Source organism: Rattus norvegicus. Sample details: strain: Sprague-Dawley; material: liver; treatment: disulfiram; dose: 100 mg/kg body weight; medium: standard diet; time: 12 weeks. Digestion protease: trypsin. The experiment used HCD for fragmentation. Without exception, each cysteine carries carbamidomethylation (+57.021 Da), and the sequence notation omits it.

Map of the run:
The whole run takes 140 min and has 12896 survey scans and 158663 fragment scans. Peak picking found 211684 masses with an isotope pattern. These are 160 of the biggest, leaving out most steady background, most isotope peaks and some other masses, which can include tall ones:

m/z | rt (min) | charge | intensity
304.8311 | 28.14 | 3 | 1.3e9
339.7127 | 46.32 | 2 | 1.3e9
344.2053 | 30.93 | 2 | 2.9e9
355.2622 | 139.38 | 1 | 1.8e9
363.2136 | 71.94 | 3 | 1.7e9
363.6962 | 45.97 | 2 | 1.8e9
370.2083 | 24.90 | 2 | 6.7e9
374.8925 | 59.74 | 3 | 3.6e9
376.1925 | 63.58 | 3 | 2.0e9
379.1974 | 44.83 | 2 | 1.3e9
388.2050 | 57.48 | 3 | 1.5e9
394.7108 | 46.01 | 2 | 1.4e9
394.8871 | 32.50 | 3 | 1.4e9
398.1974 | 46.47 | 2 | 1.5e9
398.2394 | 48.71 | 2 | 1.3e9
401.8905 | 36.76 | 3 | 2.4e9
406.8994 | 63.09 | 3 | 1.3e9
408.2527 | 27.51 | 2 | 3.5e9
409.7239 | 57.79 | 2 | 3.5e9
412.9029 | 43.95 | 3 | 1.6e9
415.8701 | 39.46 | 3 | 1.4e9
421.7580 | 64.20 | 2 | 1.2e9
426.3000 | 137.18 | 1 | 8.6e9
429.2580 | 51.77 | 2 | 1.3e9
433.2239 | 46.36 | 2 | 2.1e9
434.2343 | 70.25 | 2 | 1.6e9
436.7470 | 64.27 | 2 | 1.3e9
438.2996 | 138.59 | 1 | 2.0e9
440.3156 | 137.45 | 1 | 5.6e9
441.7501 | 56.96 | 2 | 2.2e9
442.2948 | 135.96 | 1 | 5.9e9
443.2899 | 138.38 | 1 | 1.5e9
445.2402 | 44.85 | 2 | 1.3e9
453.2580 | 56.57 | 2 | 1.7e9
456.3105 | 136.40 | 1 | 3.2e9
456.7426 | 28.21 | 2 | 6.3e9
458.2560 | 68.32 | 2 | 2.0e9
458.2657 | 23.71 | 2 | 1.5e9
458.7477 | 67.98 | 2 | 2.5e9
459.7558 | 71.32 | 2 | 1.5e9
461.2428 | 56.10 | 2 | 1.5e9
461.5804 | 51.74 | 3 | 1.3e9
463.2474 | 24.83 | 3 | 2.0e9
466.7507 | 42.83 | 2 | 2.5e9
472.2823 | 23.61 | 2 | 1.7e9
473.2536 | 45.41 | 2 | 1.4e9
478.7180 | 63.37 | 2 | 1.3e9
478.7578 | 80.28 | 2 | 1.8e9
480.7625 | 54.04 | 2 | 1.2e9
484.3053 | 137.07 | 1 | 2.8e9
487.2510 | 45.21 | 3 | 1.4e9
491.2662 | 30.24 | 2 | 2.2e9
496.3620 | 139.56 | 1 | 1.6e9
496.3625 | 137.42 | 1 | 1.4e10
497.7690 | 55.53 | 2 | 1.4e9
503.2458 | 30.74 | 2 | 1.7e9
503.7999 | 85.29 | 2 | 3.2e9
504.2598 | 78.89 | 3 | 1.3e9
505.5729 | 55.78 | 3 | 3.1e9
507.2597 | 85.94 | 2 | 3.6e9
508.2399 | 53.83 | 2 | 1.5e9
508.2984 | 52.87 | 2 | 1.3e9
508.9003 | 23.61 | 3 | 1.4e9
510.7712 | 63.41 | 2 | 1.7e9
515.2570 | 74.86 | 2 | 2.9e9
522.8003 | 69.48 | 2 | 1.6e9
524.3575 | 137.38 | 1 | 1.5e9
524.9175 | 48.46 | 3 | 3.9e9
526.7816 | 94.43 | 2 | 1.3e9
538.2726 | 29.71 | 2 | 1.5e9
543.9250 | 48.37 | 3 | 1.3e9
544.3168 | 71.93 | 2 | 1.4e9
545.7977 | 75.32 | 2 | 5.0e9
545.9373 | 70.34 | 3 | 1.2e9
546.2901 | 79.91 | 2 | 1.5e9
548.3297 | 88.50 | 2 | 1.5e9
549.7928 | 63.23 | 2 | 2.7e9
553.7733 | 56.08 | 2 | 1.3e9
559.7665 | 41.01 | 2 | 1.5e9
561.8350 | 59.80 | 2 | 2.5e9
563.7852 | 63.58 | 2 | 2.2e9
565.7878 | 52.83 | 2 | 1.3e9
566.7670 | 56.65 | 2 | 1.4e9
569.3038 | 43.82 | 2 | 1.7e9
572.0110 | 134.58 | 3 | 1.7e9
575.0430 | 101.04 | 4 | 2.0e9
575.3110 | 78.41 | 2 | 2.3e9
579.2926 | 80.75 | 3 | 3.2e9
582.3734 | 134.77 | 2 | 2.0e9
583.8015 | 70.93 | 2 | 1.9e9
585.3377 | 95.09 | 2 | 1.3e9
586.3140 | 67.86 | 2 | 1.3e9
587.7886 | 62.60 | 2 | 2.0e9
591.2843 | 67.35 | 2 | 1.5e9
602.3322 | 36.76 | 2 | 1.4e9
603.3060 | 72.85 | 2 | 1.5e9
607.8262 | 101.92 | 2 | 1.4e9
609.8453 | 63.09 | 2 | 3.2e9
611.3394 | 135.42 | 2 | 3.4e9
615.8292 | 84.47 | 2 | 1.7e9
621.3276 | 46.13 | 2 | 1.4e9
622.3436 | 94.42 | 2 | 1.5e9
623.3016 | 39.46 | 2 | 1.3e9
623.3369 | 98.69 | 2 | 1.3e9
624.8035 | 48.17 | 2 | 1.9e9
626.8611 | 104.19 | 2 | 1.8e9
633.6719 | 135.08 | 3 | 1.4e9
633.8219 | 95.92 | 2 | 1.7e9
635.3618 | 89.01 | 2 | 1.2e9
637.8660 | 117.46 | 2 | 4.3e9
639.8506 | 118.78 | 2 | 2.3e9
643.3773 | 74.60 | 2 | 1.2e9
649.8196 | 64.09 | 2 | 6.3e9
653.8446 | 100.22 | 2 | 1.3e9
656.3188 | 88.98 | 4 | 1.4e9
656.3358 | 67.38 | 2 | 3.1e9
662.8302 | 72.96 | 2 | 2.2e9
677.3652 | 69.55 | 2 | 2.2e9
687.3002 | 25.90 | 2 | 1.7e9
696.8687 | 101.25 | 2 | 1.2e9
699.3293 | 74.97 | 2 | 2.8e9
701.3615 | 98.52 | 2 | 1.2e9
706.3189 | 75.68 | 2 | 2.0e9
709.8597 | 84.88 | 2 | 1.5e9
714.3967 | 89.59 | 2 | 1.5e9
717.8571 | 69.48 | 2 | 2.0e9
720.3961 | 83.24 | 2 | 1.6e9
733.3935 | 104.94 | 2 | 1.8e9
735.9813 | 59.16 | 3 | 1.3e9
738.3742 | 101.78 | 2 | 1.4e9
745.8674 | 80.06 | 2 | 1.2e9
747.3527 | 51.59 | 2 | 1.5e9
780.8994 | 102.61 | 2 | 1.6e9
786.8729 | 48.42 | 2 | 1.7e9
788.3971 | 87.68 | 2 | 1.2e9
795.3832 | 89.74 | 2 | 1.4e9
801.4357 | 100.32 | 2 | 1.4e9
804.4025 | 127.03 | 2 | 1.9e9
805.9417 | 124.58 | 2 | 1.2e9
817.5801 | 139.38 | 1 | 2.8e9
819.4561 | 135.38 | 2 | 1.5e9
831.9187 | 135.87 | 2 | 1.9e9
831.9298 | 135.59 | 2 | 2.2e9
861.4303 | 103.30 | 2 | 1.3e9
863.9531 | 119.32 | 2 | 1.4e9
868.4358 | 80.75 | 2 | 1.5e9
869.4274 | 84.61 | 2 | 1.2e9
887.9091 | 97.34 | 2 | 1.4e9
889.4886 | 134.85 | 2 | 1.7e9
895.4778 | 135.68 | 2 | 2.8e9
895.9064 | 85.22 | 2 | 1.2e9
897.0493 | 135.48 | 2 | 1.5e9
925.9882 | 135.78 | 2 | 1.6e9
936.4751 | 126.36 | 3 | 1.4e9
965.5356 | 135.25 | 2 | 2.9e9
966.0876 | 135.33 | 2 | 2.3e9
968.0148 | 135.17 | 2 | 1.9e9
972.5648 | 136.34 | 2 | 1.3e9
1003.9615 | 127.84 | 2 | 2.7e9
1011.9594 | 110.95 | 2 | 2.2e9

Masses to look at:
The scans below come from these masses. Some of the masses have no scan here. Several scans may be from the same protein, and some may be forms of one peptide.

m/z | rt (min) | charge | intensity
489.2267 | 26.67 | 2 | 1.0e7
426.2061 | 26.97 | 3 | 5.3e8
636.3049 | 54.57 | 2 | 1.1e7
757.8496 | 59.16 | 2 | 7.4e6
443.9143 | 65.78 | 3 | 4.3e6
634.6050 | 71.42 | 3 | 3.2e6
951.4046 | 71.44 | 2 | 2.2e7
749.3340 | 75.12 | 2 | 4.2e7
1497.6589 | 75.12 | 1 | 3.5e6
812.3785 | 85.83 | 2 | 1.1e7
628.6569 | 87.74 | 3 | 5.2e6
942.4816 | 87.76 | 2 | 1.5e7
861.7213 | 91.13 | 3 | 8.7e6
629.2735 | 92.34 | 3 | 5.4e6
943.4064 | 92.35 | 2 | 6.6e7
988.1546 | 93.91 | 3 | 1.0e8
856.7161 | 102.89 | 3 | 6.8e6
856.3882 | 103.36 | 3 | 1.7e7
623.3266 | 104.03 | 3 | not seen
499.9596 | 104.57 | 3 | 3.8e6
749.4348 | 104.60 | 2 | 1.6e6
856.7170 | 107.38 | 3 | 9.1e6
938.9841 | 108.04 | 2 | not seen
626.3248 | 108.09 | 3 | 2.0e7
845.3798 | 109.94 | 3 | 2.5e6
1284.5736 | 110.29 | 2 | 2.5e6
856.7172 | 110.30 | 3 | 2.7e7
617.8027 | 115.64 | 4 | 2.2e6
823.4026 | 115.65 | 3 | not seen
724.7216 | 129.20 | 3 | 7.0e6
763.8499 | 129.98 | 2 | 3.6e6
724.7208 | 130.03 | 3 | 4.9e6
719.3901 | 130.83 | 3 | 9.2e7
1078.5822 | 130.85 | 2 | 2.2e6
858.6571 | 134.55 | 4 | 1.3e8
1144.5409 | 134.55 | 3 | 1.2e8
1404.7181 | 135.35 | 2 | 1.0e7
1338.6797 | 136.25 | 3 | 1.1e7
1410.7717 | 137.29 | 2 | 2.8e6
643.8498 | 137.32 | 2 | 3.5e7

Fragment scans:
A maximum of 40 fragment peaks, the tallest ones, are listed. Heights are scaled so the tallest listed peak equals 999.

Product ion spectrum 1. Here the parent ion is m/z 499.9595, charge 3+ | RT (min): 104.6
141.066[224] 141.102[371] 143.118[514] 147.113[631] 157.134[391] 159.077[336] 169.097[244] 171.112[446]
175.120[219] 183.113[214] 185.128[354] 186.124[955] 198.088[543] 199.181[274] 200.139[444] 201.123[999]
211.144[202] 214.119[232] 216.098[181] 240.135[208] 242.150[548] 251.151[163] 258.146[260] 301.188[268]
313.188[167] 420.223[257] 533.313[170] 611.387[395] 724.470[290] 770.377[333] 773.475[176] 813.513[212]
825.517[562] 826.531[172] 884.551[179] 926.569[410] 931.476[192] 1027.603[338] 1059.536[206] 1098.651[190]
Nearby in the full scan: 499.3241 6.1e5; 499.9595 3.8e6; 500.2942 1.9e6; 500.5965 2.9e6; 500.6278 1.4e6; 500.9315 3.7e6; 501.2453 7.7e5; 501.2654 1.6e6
Peak assignments: 141.07 (b2-H2O), 147.11 (y1), 159.08 (b2), 198.09 (b3-H2O), 216.10 (b3), 240.14 (int(SGL-H2O)), 242.15 (int(GLA)), 258.15 (int(SGL)), 313.19 (int(GLAA)), 611.39 (y5), 724.47 (y6), 825.52 (y7), 926.57 (y8), 1027.60 (y9), 1098.65 (y10)
What it could be:
1) ASGLAATTTITHLLK, probability 99%
From: a variant or close relative of Cystathionine gamma-lyase (Cth, P18757)

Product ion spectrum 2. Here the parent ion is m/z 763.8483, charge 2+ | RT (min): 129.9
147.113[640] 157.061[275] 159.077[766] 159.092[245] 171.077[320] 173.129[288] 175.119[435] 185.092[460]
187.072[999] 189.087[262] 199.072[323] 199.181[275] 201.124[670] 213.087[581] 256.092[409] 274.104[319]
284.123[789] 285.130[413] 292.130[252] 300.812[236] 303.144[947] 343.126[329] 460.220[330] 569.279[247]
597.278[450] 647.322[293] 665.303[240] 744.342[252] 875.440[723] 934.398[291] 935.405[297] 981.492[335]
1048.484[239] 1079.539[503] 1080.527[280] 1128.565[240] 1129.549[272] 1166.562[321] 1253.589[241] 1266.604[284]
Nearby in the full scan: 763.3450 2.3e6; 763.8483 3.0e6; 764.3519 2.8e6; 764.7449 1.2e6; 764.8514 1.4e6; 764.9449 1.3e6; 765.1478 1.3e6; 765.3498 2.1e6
Peak assignments: 159.08 (a2), 187.07 (b2), 256.09 (b3-H2O), 274.10 (b3), 292.13 (int(SGF)), 303.14 (y2), 343.13 (b4-H2O), 460.22 (int(PSFQ)), 597.28 (int(PSFQH)), 665.30 (y5), 744.34 (y6-H2O), 875.44 (y7), 1079.54 (y9), 1166.56 (y10), 1253.59 (y11)
What it could be:
1) DASSSGFLPSFQHF, probability 99%
From: Cystathionine gamma-lyase (Cth, P18757)

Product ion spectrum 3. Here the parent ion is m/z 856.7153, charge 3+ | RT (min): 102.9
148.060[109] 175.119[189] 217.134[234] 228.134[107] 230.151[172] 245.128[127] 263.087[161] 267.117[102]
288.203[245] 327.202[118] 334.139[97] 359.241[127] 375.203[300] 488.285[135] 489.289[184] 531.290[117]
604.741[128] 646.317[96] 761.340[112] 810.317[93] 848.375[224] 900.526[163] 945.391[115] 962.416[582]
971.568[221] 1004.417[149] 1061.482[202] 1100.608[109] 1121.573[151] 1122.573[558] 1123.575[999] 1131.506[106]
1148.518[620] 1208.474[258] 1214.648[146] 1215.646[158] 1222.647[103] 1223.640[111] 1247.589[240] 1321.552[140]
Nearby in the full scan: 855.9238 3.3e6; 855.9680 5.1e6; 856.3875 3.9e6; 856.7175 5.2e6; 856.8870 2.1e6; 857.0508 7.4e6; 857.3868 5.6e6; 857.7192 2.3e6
Peak assignments: 175.12 (y1), 228.13 (int(LN)), 267.12 (a2), 531.29 (y4), 604.74 (b11++), 646.32 (y5), 761.34 (y6), 848.38 (y7), 945.39 (y8-NH3), 962.42 (y8), 1004.42 (b9), 1061.48 (y9), 1148.52 (y10), 1208.47 (b11), 1247.59 (y11), 1321.55 (b12)
What it could be:
1) YMN[Deamidated]GHSDVVM[Oxidation]GLVSVNSDDLNER, probability 85%
From: a variant or close relative of Cystathionine gamma-lyase (Cth, P18757)

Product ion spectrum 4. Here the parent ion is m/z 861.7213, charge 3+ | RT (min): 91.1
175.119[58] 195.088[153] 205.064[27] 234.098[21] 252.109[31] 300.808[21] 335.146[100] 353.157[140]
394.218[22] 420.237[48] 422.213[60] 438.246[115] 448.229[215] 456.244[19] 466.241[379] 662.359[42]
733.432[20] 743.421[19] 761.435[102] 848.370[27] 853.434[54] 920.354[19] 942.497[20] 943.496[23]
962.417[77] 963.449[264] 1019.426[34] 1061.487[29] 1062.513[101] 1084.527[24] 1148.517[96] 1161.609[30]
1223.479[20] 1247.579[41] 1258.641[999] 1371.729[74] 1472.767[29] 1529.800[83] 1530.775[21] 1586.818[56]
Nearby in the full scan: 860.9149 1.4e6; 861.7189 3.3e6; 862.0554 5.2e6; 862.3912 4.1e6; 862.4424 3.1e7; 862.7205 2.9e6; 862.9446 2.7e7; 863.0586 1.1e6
Relative to scan 3, the neutral mass is about 15.02 Da heavier. Recurring here: scan 3's y1, y7, y8, y9, y10 and y11. Shifted by that mass: that scan's b9 to 1019.43, b11 to 1223.48.
Peak assignments: 175.12 (y1), 848.37 (y7), 920.35 (b8), 962.42 (y8), 1019.43 (b9), 1061.49 (y9), 1148.52 (y10), 1223.48 (b11), 1247.58 (y11)
What it could be:
1) YM[Oxidation]NGHSDVVM[Oxidation]GLVSVNSDDLNER, probability 90%
From: a variant or close relative of Cystathionine gamma-lyase (Cth, P18757)
Another precursor seems to contribute: HGGTIPVVPTAEFQDR, charge 2, m/z 862.44; its peaks: 195.09 (b2), 252.11 (b3), 353.16 (b4), 466.24 (b5), 662.36 (b7), 761.44 (b8), 963.45 (y8), 1258.64 (y11), 1371.73 (y12), 1472.77 (y13), 1529.80 (y14), 1586.82 (y15)

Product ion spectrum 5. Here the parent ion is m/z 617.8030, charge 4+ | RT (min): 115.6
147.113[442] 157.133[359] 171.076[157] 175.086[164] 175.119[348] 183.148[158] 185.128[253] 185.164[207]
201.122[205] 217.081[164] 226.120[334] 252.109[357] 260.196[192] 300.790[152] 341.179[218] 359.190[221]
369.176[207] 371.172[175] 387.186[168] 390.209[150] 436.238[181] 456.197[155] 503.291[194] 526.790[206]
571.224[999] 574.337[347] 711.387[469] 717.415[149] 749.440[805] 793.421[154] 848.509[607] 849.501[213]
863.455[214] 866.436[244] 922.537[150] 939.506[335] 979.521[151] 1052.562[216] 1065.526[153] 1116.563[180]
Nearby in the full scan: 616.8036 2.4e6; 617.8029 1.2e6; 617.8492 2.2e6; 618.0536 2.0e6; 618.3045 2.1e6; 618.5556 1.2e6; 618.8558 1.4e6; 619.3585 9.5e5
Peak assignments: 147.11 (y1), 252.11 (b2), 260.20 (y2), 371.17 (int(PLC)), 456.20 (b4), 571.22 (b5), 793.42 (y14++), 866.44 (y8), 979.52 (y9)
What it could be:
1) NHGFDPQSPLCVHIMMSGTVIK, probability 90%
From: Cellular repressor of E1A-stimulated genes 1 (Creg1, B2GUX7)
Another precursor seems to contribute: TDGLVSLLTTSK, charge 2, m/z 617.85; its peaks: 217.08 (b2), 387.19 (b4), 436.24 (y4), 749.44 (y7), 848.51 (y8)

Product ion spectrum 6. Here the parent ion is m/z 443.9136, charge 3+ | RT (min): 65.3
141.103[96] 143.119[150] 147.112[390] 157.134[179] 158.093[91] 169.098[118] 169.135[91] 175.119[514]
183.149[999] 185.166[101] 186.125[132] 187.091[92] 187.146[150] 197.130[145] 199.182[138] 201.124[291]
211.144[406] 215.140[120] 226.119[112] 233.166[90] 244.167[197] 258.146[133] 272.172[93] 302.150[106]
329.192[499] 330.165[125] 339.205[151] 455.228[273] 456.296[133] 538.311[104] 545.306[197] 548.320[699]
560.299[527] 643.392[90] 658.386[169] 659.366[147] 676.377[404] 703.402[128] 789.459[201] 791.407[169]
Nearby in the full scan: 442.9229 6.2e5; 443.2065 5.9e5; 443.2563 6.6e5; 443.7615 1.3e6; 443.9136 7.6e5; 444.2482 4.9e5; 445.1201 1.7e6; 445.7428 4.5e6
Peak assignments: 158.09 (y1-NH3), 175.12 (y1), 183.15 (a2), 211.14 (b2), 272.17 (y2), 329.19 (y3), 455.23 (y8++), 560.30 (y10++), 676.38 (int(PLPPRD))
What it could be:
1) LPPLPPRDDGPR, probability 90%
From: Cellular repressor of E1A-stimulated genes 1 (Creg1, B2GUX7)

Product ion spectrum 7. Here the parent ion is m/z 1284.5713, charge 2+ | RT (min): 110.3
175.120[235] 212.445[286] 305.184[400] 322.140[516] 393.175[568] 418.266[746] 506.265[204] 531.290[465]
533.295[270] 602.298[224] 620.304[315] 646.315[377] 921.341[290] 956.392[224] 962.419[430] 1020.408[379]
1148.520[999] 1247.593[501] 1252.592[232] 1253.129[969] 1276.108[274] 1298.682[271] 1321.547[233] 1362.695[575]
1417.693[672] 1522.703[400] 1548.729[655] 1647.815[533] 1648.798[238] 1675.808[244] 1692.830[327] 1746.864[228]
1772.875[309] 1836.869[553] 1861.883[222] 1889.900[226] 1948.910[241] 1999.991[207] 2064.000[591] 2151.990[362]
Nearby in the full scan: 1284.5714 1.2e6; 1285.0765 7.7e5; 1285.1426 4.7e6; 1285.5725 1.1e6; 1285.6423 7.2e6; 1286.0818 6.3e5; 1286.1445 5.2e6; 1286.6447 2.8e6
The same neutral mass as scan 3, in a different charge state, but 7 min later. A modification may sit on another residue here, which would move the fragments between the two sites. Shared peaks include that scan's b12, y1, y4, y5, y8, y10 and y11.
Peak assignments: 175.12 (y1), 531.29 (y4), 646.32 (y5), 921.34 (b8), 962.42 (y8), 1020.41 (b9), 1148.52 (y10), 1247.59 (y11), 1321.55 (b12), 1417.69 (y13), 1548.73 (y14), 1647.82 (y15), 1746.86 (y16), 1861.88 (y17), 1948.91 (y18)
What it could be:
1) YM[Oxidation]N[Deamidated]GHSDVVMGLVSVNSDDLNER, probability 90%
From: a variant or close relative of Cystathionine gamma-lyase (Cth, P18757)

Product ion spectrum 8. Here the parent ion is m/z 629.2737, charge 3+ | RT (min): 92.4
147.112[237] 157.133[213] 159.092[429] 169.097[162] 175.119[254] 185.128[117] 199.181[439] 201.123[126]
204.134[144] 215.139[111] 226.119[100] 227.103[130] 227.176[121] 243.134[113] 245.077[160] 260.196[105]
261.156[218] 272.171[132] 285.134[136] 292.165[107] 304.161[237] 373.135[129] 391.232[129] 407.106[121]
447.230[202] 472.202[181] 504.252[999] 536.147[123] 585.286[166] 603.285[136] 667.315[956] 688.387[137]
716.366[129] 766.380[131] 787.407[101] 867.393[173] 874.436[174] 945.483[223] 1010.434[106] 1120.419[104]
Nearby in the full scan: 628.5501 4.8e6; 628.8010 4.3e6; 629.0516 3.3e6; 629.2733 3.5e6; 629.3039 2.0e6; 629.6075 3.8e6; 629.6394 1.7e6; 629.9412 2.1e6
Peak assignments: 175.12 (y1), 373.14 (b4), 407.11 (int(CMD)), 447.23 (y4), 472.20 (b5), 504.25 (y5), 536.15 (int(CMDE)), 585.29 (b6), 667.32 (y6), 766.38 (y7), 1120.42 (b10)
What it could be:
1) AGDEVICMDEVYGGTNR, probability 99%
From: Cystathionine gamma-lyase (Cth, P18757)

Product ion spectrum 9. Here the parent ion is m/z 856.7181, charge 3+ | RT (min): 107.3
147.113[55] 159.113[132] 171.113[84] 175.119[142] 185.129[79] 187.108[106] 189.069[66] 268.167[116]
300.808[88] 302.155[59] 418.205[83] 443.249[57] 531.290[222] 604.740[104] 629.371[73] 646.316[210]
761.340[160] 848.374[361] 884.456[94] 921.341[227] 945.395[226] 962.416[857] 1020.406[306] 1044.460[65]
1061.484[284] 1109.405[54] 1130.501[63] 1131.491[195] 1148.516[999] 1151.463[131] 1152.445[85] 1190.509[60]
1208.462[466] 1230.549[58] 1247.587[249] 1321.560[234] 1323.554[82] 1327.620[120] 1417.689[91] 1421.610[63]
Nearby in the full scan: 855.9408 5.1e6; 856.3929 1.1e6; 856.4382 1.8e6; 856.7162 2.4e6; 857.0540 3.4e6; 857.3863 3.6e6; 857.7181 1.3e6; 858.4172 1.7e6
Same neutral mass as scan 7, at another charge, but 3 min earlier. The peaks in common include that scan's b12, y1, y4, y5, y8, y10, y11 and y13.
Peak assignments: 159.11 (int(VS-CO)), 171.11 (int(GL)), 175.12 (y1), 187.11 (int(VS)), 189.07 (int(MG)), 302.16 (int(MGL)), 418.21 (y3), 531.29 (y4), 604.74 (b11++), 646.32 (y5), 761.34 (y6), 848.37 (y7), 921.34 (b8), 945.40 (y8-NH3), 962.42 (y8), 1020.41 (b9), 1044.46 (y9-NH3), 1061.48 (y9), 1130.50 (y10-H2O), 1131.49 (y10-NH3), 1148.52 (y10), 1208.46 (b11), 1230.55 (y11-NH3), 1247.59 (y11), 1321.56 (b12), 1417.69 (y13)
What it could be:
1) YM[Oxidation]N[Deamidated]GHSDVVMGLVSVNSDDLNER, probability 85%
From: a variant or close relative of Cystathionine gamma-lyase (Cth, P18757)

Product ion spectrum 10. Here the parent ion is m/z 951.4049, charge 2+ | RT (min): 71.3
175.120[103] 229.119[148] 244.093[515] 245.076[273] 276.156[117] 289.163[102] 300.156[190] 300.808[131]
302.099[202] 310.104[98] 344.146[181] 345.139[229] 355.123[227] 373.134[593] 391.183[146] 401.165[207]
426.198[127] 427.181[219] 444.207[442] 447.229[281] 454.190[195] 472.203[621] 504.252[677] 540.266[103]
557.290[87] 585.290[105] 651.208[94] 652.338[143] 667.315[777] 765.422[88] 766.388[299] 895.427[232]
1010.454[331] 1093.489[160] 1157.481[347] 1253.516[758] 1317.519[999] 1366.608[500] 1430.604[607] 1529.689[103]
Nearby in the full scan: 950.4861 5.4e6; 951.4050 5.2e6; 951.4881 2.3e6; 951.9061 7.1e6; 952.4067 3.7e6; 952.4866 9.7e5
Compared with scan 8, the neutral mass is about 16.00 Da heavier. Shared peaks include that scan's b4, b5, b6, y1, y4, y5, y6 and y7.
Peak assignments: 175.12 (y1), 229.12 (int(EV)), 244.09 (b3), 245.08 (int(DE)), 289.16 (y2), 302.10 (int(GDE)), 344.15 (int(DEV)), 345.14 (a4), 355.12 (b4-H2O), 373.13 (b4), 401.17 (int(GDEV)), 444.21 (a5), 447.23 (y4), 454.19 (b5-H2O), 472.20 (b5), 504.25 (y5), 557.29 (a6), 585.29 (b6), 667.32 (y6), 766.39 (y7), 895.43 (y8), 1010.45 (y9), 1093.49 (y10-CH4SO), 1157.48 (y10), 1253.52 (y11-CH4SO), 1317.52 (y11), 1366.61 (y12-CH4SO), 1430.60 (y12), 1529.69 (y13)
What it could be:
1) AGDEVICM[Oxidation]DEVYGGTNR, probability 99%
From: Cystathionine gamma-lyase (Cth, P18757)

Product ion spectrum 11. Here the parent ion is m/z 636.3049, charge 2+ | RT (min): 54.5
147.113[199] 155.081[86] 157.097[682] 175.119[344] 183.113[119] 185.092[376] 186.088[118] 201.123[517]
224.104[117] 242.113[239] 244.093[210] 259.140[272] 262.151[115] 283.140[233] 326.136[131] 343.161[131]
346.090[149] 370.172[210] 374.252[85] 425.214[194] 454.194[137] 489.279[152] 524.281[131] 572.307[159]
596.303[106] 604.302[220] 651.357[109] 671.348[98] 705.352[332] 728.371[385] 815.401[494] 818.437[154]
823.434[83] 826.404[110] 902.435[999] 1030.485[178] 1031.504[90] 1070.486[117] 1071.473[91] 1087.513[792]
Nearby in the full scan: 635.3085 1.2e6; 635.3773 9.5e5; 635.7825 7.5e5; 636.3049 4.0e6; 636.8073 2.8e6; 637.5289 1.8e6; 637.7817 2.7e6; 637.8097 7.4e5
Peak assignments: 155.08 (int(PG)), 157.10 (a2), 175.12 (y1), 185.09 (b2), 186.09 (int(GQ)), 224.10 (b3-H2O), 242.11 (b3), 262.15 (y2), 283.14 (int(PGQ)), 370.17 (b4), 425.21 (y3), 524.28 (y4), 671.35 (y5), 728.37 (y6), 815.40 (y7), 902.44 (y8), 1030.49 (y9), 1070.49 (y10-NH3), 1087.51 (y10)
What it could be:
1) SPGQSSGFVYSR, probability 99%
From: Cystathionine gamma-lyase (Cth, P18757)

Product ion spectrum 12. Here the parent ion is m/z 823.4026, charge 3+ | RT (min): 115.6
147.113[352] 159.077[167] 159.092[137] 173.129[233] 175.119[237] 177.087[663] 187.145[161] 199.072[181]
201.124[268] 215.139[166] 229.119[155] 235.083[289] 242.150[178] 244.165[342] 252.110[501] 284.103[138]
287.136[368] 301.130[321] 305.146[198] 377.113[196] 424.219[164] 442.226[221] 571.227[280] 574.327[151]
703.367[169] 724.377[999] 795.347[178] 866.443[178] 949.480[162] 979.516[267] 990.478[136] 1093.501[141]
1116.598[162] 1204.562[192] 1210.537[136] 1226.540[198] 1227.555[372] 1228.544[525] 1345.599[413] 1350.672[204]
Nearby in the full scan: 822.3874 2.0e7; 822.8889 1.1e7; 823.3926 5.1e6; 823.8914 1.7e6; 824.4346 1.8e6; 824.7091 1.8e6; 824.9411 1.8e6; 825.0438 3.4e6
The same neutral mass as scan 5, at another charge and at about the same time. The peaks in common include that scan's b2, b5, y1, y8 and y9.
Peak assignments: 147.11 (y1), 235.08 (b2-NH3), 252.11 (b2), 571.23 (b5), 866.44 (y8), 949.48 (y17++), 979.52 (y9), 1093.50 (b10), 1116.60 (y10)
What it could be:
1) NHGFDPQSPLCVHIMMSGTVIK, probability 90%
From: Cellular repressor of E1A-stimulated genes 1 (Creg1, B2GUX7)

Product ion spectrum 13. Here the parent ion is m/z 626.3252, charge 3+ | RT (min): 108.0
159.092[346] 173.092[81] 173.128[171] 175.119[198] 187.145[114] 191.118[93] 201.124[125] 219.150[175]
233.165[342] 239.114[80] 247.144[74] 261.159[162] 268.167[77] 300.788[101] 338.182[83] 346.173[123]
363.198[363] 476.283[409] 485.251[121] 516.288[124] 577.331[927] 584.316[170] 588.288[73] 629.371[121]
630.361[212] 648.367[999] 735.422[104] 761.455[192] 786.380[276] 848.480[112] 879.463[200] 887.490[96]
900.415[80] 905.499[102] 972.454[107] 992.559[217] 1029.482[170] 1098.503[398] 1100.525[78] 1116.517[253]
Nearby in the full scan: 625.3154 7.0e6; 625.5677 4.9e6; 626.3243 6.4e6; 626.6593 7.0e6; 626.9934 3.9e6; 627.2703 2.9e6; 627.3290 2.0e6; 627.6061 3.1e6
Peak assignments: 159.09 (imm W), 173.09 (int(AT)), 173.13 (int(VT-CO)), 175.12 (y1), 201.12 (int(VT)), 219.15 (a2), 239.11 (int(TH)), 247.14 (b2), 338.18 (int(VTH)), 346.17 (y3-NH3), 363.20 (y3), 476.28 (y4), 485.25 (b4), 577.33 (y5), 584.32 (b5), 630.36 (y6-H2O), 648.37 (y6), 761.46 (y7), 786.38 (b7), 848.48 (y8), 887.49 (y9-H2O), 905.50 (y9), 972.45 (b8), 1029.48 (b9), 1098.50 (b10-H2O), 1116.52 (b10)
What it could be:
1) FVTHVSDWGSLATISTR, probability 99%
From: Cellular repressor of E1A-stimulated genes 1 (Creg1, B2GUX7)

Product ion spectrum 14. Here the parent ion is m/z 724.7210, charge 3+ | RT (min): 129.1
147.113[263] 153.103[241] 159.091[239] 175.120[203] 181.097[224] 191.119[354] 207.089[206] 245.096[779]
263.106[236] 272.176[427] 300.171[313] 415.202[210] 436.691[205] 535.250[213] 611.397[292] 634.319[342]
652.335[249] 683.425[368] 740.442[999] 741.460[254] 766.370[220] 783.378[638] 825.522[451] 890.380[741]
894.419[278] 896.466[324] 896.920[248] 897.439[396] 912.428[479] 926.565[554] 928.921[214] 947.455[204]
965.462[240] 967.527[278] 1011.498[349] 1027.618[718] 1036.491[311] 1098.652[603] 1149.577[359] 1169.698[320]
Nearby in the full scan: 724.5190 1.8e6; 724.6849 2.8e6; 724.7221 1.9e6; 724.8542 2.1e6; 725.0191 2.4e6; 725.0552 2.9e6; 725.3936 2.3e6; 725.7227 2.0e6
Peak assignments: 147.11 (y1), 436.69 (b8-H2O++), 611.40 (y5), 740.44 (y15-H2O++), 825.52 (y7), 890.38 (b8), 926.57 (y8), 1027.62 (y9), 1098.65 (y10), 1169.70 (y11)
What it could be:
1) H[Oxidation]CLTFASGLAATTTITHLLK, probability 35%
From: a variant or close relative of Cystathionine gamma-lyase (Cth, P18757), if the peptide is right

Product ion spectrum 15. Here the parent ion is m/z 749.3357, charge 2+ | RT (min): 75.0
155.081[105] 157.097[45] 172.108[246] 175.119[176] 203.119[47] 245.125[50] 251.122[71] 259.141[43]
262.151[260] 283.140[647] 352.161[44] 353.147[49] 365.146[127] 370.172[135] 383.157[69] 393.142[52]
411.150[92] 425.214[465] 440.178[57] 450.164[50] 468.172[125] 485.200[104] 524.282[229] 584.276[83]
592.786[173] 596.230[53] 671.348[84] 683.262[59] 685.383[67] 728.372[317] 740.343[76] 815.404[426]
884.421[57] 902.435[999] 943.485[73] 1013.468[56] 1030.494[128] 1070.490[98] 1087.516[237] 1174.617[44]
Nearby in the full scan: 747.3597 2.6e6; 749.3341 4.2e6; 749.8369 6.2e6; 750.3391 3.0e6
Compared with scan 11, the neutral mass is about 226.06 Da heavier. Shared peaks include that scan's y3, y4, y5, y6, y7, y8, y9 and y10. Moved by the same mass: scan 11's b2 to 411.15 (b4 here), b3 to 468.17 (b5 here), b4 to 596.23 (b6 here).
Peak assignments: 155.08 (int(PG)), 175.12 (y1), 245.13 (y2-NH3), 262.15 (y2), 283.14 (int(PGQ)), 370.17 (int(SPGQ)), 383.16 (a4), 393.14 (b4-H2O), 411.15 (b4), 425.21 (y3), 440.18 (a5), 450.16 (b5-H2O), 468.17 (b5), 524.28 (y4), 584.28 (y11-NH3++), 592.79 (y11++), 596.23 (b6), 671.35 (y5), 683.26 (b7), 728.37 (y6), 815.40 (y7), 884.42 (y8-H2O), 902.44 (y8), 1013.47 (y9-NH3), 1030.49 (y9), 1070.49 (y10-NH3), 1087.52 (y10)
What it could be:
1) [Gln->pyro-Glu]-QDSPGQSSGFVYSR, probability 99%
From: Cystathionine gamma-lyase (Cth, P18757)

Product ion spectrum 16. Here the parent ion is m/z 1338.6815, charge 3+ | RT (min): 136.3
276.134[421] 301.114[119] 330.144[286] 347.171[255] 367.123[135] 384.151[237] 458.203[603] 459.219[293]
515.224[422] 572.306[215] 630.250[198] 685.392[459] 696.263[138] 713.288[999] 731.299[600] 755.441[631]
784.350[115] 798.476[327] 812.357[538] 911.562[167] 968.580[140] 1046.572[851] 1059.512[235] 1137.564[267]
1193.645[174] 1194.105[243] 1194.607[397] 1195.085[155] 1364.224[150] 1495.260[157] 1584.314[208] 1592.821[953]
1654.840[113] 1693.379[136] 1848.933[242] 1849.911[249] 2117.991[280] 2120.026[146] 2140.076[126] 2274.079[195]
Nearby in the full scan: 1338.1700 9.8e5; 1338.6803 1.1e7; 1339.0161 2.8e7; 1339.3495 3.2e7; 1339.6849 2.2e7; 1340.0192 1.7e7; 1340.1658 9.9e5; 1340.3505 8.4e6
Peak assignments: 276.13 (int(FQ)), 301.11 (int(QGD)), 330.14 (b3), 347.17 (int(AFQ)), 458.20 (b4), 515.22 (b5), 572.31 (int(PVFDL)), 630.25 (b6), 685.39 (int(PVFDLL)), 713.29 (b7-H2O), 731.30 (b7), 755.44 (y6), 812.36 (b8-H2O), 1046.57 (y9), 1059.51 (y19++), 1137.56 (y21++), 1193.65 (y10), 1194.11 (y22++), 1194.61 (y22++ isotope), 1584.31 (y29-NH3++), 1592.82 (y29++), 1654.84 (y14), 1848.93 (y16), 2117.99 (y19), 2274.08 (y21)
What it could be:
1) [Gln->pyro-Glu]-QAFQGDTVPVFDLLILGVGPDGHTCSLFPGHPLLQER, probability 90%
From: 6-phosphogluconolactonase (Pgls, P85971)

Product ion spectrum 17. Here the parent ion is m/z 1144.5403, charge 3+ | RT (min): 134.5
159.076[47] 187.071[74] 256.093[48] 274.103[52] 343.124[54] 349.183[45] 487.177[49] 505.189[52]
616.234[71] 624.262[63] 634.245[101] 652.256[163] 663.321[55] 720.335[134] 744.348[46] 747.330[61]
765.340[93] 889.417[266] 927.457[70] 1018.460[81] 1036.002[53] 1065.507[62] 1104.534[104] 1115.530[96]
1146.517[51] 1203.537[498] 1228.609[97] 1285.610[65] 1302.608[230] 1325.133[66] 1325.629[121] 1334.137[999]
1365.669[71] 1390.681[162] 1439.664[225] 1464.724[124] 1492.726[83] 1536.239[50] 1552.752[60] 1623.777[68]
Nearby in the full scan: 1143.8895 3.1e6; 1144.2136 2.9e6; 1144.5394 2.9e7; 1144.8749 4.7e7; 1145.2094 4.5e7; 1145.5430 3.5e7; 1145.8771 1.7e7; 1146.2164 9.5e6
Peak assignments: 159.08 (a2), 187.07 (b2), 256.09 (b3-H2O), 274.10 (b3), 343.12 (b4-H2O), 349.18 (y3), 487.18 (b6-H2O), 505.19 (b6), 624.26 (a7), 634.25 (b7-H2O), 652.26 (b7), 663.32 (y5), 720.34 (y12++), 744.35 (int(PSFQHF)), 747.33 (b8-H2O), 765.34 (b8), 889.42 (y7), 1018.46 (y8), 1036.00 (y18++), 1065.51 (b20++), 1104.53 (y19++), 1146.52 (y9), 1203.54 (y10), 1285.61 (y22++), 1302.61 (y11), 1325.13 (y23-H2O++), 1325.63 (y23-NH3++), 1334.14 (y23++), 1390.68 (y24++), 1439.66 (y12), 1492.73 (y26++), 1536.24 (y27++), 1552.75 (y13), 1623.78 (y14)
What it could be:
1) DASSSGFLPSFQHFATQAIHVGQEPEQWSSR, probability 99%
From: a variant or close relative of Cystathionine gamma-lyase (Cth, P18757)

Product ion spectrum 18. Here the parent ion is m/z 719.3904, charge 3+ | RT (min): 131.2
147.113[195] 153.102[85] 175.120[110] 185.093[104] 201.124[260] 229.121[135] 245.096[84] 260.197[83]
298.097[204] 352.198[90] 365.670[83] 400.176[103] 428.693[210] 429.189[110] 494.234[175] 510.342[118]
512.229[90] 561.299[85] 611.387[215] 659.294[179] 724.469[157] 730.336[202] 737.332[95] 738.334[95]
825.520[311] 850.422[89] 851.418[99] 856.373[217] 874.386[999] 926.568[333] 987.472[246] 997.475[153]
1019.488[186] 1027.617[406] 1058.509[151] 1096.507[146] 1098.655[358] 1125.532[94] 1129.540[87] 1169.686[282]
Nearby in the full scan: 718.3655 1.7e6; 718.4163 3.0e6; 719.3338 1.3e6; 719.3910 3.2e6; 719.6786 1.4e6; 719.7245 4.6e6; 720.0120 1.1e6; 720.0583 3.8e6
Relative to scan 1, this peptide measures about 658.29 Da heavier. The peaks in common include scan 1's y1, y5, y6, y7, y8, y9 and y10. Moved by the same mass: that scan's b3 to 874.39 (b8 here).
Peak assignments: 147.11 (y1), 260.20 (y2), 298.10 (b2), 352.20 (int(ITH)), 365.67 (b6++), 400.18 (b7-H2O++), 428.69 (b8-H2O++), 494.23 (b9++), 510.34 (y4), 512.23 (b4), 611.39 (y5), 659.29 (b5), 724.47 (y6), 730.34 (b6), 825.52 (y7), 856.37 (b8-H2O), 874.39 (b8), 926.57 (y8), 987.47 (b9), 1027.62 (y9), 1058.51 (b10), 1098.66 (y10), 1129.54 (b11), 1169.69 (y11)
What it could be:
1) HCLTFASGLAATTTITHLLK, probability 99%
From: a variant or close relative of Cystathionine gamma-lyase (Cth, P18757)

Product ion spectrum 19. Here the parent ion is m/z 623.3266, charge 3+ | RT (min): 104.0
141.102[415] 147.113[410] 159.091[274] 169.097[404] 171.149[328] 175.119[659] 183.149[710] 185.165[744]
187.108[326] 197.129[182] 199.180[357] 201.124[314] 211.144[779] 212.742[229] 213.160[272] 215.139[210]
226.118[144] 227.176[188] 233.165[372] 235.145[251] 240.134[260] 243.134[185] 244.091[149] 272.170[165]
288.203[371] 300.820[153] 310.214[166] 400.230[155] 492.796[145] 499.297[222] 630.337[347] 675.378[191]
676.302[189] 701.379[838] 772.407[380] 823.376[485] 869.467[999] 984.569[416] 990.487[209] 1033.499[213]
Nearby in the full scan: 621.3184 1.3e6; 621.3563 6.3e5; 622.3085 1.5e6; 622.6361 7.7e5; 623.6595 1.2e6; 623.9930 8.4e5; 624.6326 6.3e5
Peak assignments: 175.12 (y1), 199.18 (a2), 227.18 (b2), 240.13 (int(PAA)), 272.17 (y2), 400.23 (y3), 499.30 (y4), 630.34 (y5), 701.38 (y6), 772.41 (y7), 869.47 (y8)
What it could be:
1) ILEDQESALPAAMVQPR, probability 99%
From: 6-phosphogluconolactonase (Pgls, P85971)

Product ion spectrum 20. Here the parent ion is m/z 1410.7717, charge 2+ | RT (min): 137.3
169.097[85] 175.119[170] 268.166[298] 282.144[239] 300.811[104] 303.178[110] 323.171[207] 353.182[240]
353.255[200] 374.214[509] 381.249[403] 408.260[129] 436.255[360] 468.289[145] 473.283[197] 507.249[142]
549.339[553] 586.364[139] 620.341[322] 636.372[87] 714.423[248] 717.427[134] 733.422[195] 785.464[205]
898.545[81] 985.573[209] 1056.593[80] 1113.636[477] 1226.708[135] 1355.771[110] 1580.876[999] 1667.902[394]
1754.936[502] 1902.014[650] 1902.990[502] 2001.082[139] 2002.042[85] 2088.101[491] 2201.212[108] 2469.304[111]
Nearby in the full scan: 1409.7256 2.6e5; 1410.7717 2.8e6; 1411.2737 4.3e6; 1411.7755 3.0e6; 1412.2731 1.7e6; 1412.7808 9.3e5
Peak assignments: 169.10 (int(AP)), 175.12 (y1), 268.17 (int(PGL)), 282.14 (b3), 303.18 (y2), 323.17 (int(PAPG)), 353.18 (b4), 374.21 (y3), 381.25 (int(PGLI)), 436.26 (int(PAPGL)), 473.28 (y4), 507.25 (b6), 549.34 (int(PAPGLI)), 586.36 (y5), 620.34 (b7), 714.42 (y6), 733.42 (b8), 785.46 (y7), 898.55 (y8), 985.57 (y9), 1113.64 (y11), 1226.71 (y12), 1355.77 (y13), 1580.88 (y15), 1667.90 (y16), 1754.94 (y17), 1902.01 (y18), 2001.08 (y19), 2088.10 (y20), 2201.21 (y21)
What it could be:
1) [Acetyl]-AAPAPGLISVFSSPQELGASLAQLVAQR, probability 99%
From: 6-phosphogluconolactonase (Pgls, P85971)

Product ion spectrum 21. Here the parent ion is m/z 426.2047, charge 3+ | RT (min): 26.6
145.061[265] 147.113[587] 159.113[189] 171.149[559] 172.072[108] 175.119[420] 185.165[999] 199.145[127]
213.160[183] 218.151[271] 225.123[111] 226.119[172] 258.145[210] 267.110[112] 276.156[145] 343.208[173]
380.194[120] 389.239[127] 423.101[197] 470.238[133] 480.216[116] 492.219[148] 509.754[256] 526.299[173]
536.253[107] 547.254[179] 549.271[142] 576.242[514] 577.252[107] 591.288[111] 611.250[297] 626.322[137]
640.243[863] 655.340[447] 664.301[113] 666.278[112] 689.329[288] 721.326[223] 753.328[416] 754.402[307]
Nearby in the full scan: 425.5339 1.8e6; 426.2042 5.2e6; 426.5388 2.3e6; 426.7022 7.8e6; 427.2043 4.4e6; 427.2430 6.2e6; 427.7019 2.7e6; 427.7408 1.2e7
Peak assignments: 145.06 (b2), 147.11 (y1), 258.15 (y2-H2O), 276.16 (y2), 389.24 (y3), 492.22 (b9-H2O++), 509.75 (y8++), 549.27 (y4), 664.30 (y5)
What it could be:
1) SGNPTRN[Deamidated]CLEK, probability 98%
From: Cystathionine gamma-lyase (Cth, P18757)

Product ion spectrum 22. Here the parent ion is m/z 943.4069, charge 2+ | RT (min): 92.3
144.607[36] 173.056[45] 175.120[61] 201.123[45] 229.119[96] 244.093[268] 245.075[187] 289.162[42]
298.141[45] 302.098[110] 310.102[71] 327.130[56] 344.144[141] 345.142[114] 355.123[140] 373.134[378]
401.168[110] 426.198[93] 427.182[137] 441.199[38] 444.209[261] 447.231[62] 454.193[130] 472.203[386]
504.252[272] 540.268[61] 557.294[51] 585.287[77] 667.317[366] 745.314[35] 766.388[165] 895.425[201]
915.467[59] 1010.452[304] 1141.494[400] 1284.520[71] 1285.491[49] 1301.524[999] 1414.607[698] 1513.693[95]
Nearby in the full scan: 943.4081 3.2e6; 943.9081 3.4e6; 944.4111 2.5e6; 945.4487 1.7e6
The same neutral mass as scan 8, at another charge and at about the same time. The peaks in common include that scan's b4, b5, b6, y1, y4, y5, y6 and y7.
Peak assignments: 173.06 (int(GD)), 175.12 (y1), 201.12 (int(EV-CO)), 229.12 (int(EV)), 244.09 (b3), 245.08 (int(DE)), 289.16 (y2), 302.10 (int(GDE)), 344.14 (int(DEV)), 345.14 (a4), 355.12 (b4-H2O), 373.13 (b4), 401.17 (int(GDEV)), 444.21 (a5), 447.23 (y4), 454.19 (b5-H2O), 472.20 (b5), 504.25 (y5), 557.29 (a6), 585.29 (b6), 667.32 (y6), 745.31 (b7), 766.39 (y7), 895.43 (y8), 1010.45 (y9), 1141.49 (y10), 1301.52 (y11), 1414.61 (y12)
What it could be:
1) AGDEVICMDEVYGGTNR, probability 99%
From: Cystathionine gamma-lyase (Cth, P18757)

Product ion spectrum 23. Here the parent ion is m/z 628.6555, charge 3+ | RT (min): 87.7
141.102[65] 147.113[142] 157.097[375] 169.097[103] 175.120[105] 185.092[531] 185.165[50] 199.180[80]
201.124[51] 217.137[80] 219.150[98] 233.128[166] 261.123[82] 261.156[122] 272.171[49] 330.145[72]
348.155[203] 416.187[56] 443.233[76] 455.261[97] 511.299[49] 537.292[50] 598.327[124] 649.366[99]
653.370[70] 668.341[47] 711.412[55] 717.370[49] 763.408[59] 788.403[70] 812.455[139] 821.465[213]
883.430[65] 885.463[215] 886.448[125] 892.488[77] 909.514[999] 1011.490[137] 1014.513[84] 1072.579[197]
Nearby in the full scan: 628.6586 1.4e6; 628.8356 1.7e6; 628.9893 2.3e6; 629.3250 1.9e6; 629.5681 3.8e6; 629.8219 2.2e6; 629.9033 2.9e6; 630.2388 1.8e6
Compared with scan 19, this peptide measures about 15.99 Da heavier. Shared peaks include scan 19's y1 and y2. Shifted by that mass: scan 19's y6 to 717.37, y7 to 788.40, y8 to 885.46.
Peak assignments: 175.12 (y1), 199.18 (a2), 272.17 (y2), 443.23 (y8++), 653.37 (y6-CH4SO), 717.37 (y6), 788.40 (y7), 821.47 (y8-CH4SO), 885.46 (y8)
What it could be:
1) ILEDQESALPAAM[Oxidation]VQPR, probability 90%
From: 6-phosphogluconolactonase (Pgls, P85971)

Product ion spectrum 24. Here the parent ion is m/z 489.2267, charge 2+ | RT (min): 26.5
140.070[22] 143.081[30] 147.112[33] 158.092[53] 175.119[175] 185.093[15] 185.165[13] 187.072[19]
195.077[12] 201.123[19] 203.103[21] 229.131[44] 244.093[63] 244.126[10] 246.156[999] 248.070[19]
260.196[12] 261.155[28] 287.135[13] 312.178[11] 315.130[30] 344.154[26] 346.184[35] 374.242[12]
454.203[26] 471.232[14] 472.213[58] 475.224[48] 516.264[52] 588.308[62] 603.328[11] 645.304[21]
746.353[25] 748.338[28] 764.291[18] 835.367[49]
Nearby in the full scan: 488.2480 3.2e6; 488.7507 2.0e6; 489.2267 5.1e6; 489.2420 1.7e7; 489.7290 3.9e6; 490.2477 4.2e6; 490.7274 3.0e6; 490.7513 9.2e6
Peak assignments: 143.08 (b2), 158.09 (y1-NH3), 175.12 (y1), 346.18 (y3), 475.22 (y4), 588.31 (y5), 748.34 (y6), 835.37 (y7)
What it could be:
1) AASCLEGNR, probability 99%
From: 6-phosphogluconolactonase (Pgls, P85971)

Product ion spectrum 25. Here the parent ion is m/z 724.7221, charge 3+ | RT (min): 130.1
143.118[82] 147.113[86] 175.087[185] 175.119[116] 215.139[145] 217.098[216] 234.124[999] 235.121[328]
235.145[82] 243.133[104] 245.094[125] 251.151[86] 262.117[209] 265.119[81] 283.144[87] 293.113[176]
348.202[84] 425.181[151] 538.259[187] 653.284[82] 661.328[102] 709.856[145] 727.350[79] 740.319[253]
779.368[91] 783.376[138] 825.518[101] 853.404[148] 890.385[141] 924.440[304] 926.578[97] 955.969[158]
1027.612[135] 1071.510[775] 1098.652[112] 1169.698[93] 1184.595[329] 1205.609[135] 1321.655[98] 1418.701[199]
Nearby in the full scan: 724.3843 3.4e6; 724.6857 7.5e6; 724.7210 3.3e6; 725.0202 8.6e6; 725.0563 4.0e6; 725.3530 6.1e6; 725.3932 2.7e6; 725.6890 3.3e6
Peak assignments: 147.11 (y1), 825.52 (y7), 890.39 (b8), 926.58 (y8), 1027.61 (y9), 1098.65 (y10), 1169.70 (y11)
What it could be:
1) H[Oxidation]CLTFASGLAATTTITHLLK, probability 35%
From: a variant or close relative of Cystathionine gamma-lyase (Cth, P18757), if the peptide is right

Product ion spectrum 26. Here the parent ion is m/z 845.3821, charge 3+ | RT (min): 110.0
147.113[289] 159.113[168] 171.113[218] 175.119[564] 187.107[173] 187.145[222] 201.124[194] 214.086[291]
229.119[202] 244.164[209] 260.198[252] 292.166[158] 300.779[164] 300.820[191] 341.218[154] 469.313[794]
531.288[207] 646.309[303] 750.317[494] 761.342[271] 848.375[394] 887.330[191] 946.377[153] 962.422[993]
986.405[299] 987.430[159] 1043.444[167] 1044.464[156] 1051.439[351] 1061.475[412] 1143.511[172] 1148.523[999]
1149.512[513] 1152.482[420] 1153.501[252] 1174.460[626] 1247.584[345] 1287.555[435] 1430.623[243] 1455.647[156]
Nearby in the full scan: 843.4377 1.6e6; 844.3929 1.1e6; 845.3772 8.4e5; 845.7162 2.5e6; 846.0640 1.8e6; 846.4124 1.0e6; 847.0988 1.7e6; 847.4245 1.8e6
Relative to scan 4, the neutral mass is about 49.02 Da lighter. The peaks in common include scan 4's y1, y7, y8, y9, y10 and y11. Shifted by that mass: scan 4's b11 to 1174.46.
Peak assignments: 159.11 (int(VS-CO)), 171.11 (int(GL)), 175.12 (y1), 187.11 (int(VS)), 201.12 (int(DL-CO)), 229.12 (int(DL)), 531.29 (y4), 646.31 (y5), 761.34 (y6), 848.38 (y7), 887.33 (b8), 962.42 (y8), 986.41 (b9), 1044.46 (y9-NH3), 1061.48 (y9), 1148.52 (y10), 1174.46 (b11), 1247.58 (y11), 1287.56 (b12), 1455.65 (b14-H2O)
What it could be:
1) YMN[Ammonia-loss]GHSDVVMGLVSVNSDDLNER, probability 65%
From: a variant or close relative of Cystathionine gamma-lyase (Cth, P18757), if the peptide is right

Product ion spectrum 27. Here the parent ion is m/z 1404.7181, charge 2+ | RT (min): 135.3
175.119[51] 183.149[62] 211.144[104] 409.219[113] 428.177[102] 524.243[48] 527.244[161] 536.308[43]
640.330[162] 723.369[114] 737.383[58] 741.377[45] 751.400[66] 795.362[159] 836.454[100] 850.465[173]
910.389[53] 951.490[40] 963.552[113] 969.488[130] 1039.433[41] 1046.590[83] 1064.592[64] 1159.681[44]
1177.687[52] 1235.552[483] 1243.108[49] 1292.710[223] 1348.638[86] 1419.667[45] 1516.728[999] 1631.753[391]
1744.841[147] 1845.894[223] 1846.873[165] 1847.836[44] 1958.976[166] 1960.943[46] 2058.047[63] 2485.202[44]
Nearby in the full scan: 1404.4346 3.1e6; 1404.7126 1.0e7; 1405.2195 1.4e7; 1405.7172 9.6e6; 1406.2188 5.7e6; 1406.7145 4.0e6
Peak assignments: 175.12 (y1), 183.15 (a2), 211.14 (b2), 409.22 (y3), 428.18 (int(PDSQ)), 524.24 (y4), 527.24 (int(PDSQV)), 536.31 (b5), 640.33 (int(PDSQVL)), 751.40 (b7), 795.36 (y7), 850.47 (b8), 910.39 (y8), 963.55 (b9), 1039.43 (y9), 1046.59 (b10-H2O), 1064.59 (b10), 1159.68 (b11-H2O), 1177.69 (b11), 1235.55 (y11), 1243.11 (y23++), 1292.71 (b12), 1348.64 (y12), 1419.67 (y13), 1516.73 (y14), 1631.75 (y15), 1744.84 (y16), 1845.89 (y17), 1958.98 (y18), 2058.05 (y19), 2485.20 (y23)
What it could be:
1) LPIPDSQVLTIDPALPVEDAAEDYAR, probability 99%
From: 6-phosphogluconolactonase (Pgls, P85971)

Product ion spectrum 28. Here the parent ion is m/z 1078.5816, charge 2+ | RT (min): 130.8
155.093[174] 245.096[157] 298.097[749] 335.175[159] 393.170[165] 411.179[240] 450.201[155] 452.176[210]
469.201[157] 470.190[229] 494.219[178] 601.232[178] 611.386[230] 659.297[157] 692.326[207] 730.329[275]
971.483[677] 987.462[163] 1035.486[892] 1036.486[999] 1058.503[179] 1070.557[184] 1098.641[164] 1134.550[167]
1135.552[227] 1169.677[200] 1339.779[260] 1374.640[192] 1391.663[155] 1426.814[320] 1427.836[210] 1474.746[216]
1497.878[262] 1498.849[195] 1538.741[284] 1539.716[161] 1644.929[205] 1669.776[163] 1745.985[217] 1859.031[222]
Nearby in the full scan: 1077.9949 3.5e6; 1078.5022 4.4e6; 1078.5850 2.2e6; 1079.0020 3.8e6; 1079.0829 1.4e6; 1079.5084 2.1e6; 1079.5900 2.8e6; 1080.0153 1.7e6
Same neutral mass as scan 18, in a different charge state and at about the same time. The peaks in common include scan 18's b2, b5, b6, b9, b10, y5, y10 and y11.
Peak assignments: 298.10 (b2), 393.17 (b3-H2O), 411.18 (b3), 494.22 (b4-H2O), 611.39 (y5), 659.30 (b5), 730.33 (b6), 987.46 (b9), 1058.50 (b10), 1098.64 (y10), 1169.68 (y11), 1339.78 (y13), 1426.81 (y14), 1497.88 (y15), 1644.93 (y16), 1745.99 (y17), 1859.03 (y18)
What it could be:
1) HCLTFASGLAATTTITHLLK, probability 90%
From: a variant or close relative of Cystathionine gamma-lyase (Cth, P18757)

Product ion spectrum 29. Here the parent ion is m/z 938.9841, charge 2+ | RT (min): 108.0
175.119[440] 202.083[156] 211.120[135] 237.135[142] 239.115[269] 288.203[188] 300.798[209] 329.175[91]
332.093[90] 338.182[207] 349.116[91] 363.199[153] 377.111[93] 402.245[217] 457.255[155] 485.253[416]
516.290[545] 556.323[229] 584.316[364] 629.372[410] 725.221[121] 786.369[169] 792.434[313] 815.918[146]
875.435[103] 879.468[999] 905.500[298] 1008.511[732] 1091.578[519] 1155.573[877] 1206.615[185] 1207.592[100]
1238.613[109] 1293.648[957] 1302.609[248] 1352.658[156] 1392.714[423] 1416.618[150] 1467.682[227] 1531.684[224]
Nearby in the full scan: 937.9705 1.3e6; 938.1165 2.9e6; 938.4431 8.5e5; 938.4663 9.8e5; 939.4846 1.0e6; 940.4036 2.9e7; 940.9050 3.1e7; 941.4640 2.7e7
Same neutral mass as scan 13, in a different charge state and at about the same time. Shared peaks include scan 13's b4, b5, b7, y1, y3 and y9.
Peak assignments: 175.12 (y1), 338.18 (int(VTH)), 363.20 (y3), 457.26 (a4), 485.25 (b4), 556.32 (a5), 584.32 (b5), 786.37 (b7), 815.92 (y15++), 905.50 (y9), 1091.58 (y10), 1206.62 (y11), 1293.65 (y12), 1392.71 (y13)
What it could be:
1) FVTHVSDWGSLATISTR, probability 99%
From: Cellular repressor of E1A-stimulated genes 1 (Creg1, B2GUX7)

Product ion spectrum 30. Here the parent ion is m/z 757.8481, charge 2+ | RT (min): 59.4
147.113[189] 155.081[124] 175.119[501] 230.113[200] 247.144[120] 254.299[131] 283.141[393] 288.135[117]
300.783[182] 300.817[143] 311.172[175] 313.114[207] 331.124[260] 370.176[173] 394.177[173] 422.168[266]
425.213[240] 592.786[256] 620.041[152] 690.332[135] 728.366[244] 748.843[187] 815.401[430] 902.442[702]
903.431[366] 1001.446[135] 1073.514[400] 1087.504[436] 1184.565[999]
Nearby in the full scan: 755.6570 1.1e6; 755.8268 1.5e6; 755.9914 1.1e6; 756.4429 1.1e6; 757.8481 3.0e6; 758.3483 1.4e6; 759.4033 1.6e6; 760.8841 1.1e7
Against scan 15, the neutral mass is about 17.02 Da heavier. Recurring here: that scan's y1, y3, y6, y7, y8, y10 and y11++.
Peak assignments: 155.08 (int(PG)), 175.12 (y1), 247.14 (int(FV)), 283.14 (int(PGQ)), 313.11 (b3-H2O), 331.12 (b3), 425.21 (y3), 592.79 (y11++), 728.37 (y6), 748.84 (p-H2O++), 815.40 (y7), 902.44 (y8), 1087.50 (y10), 1184.57 (y11)
What it could be:
1) QDSPGQSSGFVYSR, probability 99%
From: Cystathionine gamma-lyase (Cth, P18757)

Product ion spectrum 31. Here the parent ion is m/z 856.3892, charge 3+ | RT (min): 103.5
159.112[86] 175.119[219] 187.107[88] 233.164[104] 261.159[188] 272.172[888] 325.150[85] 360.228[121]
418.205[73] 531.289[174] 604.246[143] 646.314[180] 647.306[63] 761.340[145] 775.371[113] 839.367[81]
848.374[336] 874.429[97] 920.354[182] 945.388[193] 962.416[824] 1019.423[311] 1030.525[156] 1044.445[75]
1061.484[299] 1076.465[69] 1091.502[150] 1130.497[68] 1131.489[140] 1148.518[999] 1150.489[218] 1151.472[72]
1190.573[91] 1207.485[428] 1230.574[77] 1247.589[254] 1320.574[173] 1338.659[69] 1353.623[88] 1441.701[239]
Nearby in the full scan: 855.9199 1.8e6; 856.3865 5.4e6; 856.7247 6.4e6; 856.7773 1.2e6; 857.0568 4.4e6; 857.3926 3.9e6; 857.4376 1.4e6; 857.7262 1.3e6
Compared with scan 4, this peptide measures about 16.00 Da lighter. Shared peaks include that scan's b8, b9, y1, y7, y8, y9, y10 and y11. Shifted by that mass: scan 4's b11 to 1207.49.
Peak assignments: 159.11 (int(VS-CO)), 175.12 (y1), 187.11 (int(VS)), 418.21 (y3), 531.29 (y4), 604.25 (b11++), 646.31 (y5), 761.34 (y6), 848.37 (y7), 920.35 (b8), 945.39 (y8-NH3), 962.42 (y8), 1019.42 (b9), 1061.48 (y9), 1130.50 (y10-H2O), 1131.49 (y10-NH3), 1148.52 (y10), 1207.49 (b11), 1247.59 (y11), 1320.57 (b12)
What it could be:
1) YM[Oxidation]NGHSDVVMGLVSVNSDDLNER, probability 99%
From: a variant or close relative of Cystathionine gamma-lyase (Cth, P18757)

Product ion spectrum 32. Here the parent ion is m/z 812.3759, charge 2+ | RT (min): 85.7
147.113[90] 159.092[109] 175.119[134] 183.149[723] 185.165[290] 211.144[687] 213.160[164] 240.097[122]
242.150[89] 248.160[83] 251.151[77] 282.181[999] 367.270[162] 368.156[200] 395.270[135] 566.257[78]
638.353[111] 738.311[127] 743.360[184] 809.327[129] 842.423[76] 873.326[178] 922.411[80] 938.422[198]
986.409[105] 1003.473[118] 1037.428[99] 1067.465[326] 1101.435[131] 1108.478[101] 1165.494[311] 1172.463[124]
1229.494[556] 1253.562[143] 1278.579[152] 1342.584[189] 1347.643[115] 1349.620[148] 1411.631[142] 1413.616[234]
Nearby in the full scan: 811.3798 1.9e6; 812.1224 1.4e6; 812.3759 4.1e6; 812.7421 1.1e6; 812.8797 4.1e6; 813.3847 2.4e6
Peak assignments: 147.11 (y1), 183.15 (a2), 211.14 (b2), 242.15 (int(ALG)), 248.16 (y2), 282.18 (b3), 367.27 (a4), 395.27 (b4), 566.26 (y5), 638.35 (b7), 809.33 (y7-CH4SO), 873.33 (y7), 922.41 (y8-CH4SO), 986.41 (y8), 1101.44 (y9), 1108.48 (y10-CH4SO), 1165.49 (y11-CH4SO), 1172.46 (y10), 1229.49 (y11), 1278.58 (y12-CH4SO), 1342.58 (y12), 1349.62 (y13-CH4SO), 1413.62 (y13)
What it could be:
1) PLALGADICM[Oxidation]CSATK, probability 90%
From: Cystathionine gamma-lyase (Cth, P18757)

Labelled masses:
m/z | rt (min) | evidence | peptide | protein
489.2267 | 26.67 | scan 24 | AASCLEGNR | Pgls
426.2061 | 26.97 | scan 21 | SGNPTRN[Deamidated]CLEK | Cth
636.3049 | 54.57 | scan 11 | SPGQSSGFVYSR | Cth
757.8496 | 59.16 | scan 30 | QDSPGQSSGFVYSR | Cth
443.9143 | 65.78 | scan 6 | LPPLPPRDDGPR | Creg1
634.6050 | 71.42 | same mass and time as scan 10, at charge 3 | AGDEVICM[Oxidation]DEVYGGTNR | Cth
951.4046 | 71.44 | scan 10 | AGDEVICM[Oxidation]DEVYGGTNR | Cth
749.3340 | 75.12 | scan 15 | [Gln->pyro-Glu]-QDSPGQSSGFVYSR | Cth
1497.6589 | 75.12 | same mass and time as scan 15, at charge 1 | [Gln->pyro-Glu]-QDSPGQSSGFVYSR | Cth
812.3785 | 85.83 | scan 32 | PLALGADICM[Oxidation]CSATK | Cth
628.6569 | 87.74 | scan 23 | ILEDQESALPAAM[Oxidation]VQPR | Pgls
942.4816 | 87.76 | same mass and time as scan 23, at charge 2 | ILEDQESALPAAM[Oxidation]VQPR | Pgls
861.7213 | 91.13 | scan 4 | YM[Oxidation]NGHSDVVM[Oxidation]GLVSVNSDDLNER | a variant or close relative of Cth
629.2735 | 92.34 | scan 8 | AGDEVICMDEVYGGTNR | Cth
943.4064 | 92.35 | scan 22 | AGDEVICMDEVYGGTNR | Cth
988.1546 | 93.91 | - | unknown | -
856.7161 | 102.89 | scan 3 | YMN[Deamidated]GHSDVVM[Oxidation]GLVSVNSDDLNER | a variant or close relative of Cth
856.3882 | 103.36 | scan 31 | YM[Oxidation]NGHSDVVMGLVSVNSDDLNER | a variant or close relative of Cth
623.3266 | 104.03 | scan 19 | ILEDQESALPAAMVQPR | Pgls
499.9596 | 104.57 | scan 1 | ASGLAATTTITHLLK | a variant or close relative of Cth
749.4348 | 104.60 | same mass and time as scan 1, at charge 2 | ASGLAATTTITHLLK | a variant or close relative of Cth
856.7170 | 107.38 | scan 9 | YM[Oxidation]N[Deamidated]GHSDVVMGLVSVNSDDLNER | a variant or close relative of Cth
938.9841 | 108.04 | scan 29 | FVTHVSDWGSLATISTR | Creg1
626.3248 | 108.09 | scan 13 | FVTHVSDWGSLATISTR | Creg1
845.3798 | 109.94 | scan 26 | YMN[Ammonia-loss]GHSDVVMGLVSVNSDDLNER (uncertain) | a variant or close relative of Cth, if the peptide is right
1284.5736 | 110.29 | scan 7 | YM[Oxidation]N[Deamidated]GHSDVVMGLVSVNSDDLNER | a variant or close relative of Cth
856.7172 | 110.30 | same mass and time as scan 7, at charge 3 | YM[Oxidation]N[Deamidated]GHSDVVMGLVSVNSDDLNER | a variant or close relative of Cth
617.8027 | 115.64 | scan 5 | NHGFDPQSPLCVHIMMSGTVIK | Creg1
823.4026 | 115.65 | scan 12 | NHGFDPQSPLCVHIMMSGTVIK | Creg1
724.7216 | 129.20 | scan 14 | H[Oxidation]CLTFASGLAATTTITHLLK (only a guess) | a variant or close relative of Cth, if the peptide is right
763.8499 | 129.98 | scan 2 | DASSSGFLPSFQHF | Cth
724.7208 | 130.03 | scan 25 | H[Oxidation]CLTFASGLAATTTITHLLK (only a guess) | a variant or close relative of Cth, if the peptide is right
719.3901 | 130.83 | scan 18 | HCLTFASGLAATTTITHLLK | a variant or close relative of Cth
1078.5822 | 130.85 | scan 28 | HCLTFASGLAATTTITHLLK | a variant or close relative of Cth
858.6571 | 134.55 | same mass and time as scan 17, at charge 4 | DASSSGFLPSFQHFATQAIHVGQEPEQWSSR | a variant or close relative of Cth
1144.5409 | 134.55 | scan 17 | DASSSGFLPSFQHFATQAIHVGQEPEQWSSR | a variant or close relative of Cth
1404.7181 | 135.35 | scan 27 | LPIPDSQVLTIDPALPVEDAAEDYAR | Pgls
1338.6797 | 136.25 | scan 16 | [Gln->pyro-Glu]-QAFQGDTVPVFDLLILGVGPDGHTCSLFPGHPLLQER | Pgls
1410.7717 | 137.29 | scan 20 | [Acetyl]-AAPAPGLISVFSSPQELGASLAQLVAQR | Pgls
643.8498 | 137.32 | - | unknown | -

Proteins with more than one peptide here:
- Scans 1, 2, 3, 4, 7, 8, 9, 10, 11, 15, 17, 18, 21, 22, 28, 30, 31 and 32: 10 peptides of Cystathionine gamma-lyase (Cth, P18757) or of its close relatives. Scans 14, 25 and 26 may belong here too.
- Scans 5, 6, 12, 13 and 29: 3 peptides of Cellular repressor of E1A-stimulated genes 1 (Creg1, B2GUX7). These scans cover residues 161-172, 176-192 and 252-273 of its 335 residues.
- Scans 16, 19, 20, 23, 24 and 27: 5 peptides of 6-phosphogluconolactonase (Pgls, P85971). These scans cover residues 2-38, 103-128, 132-168 and 215-231 of its 257 residues.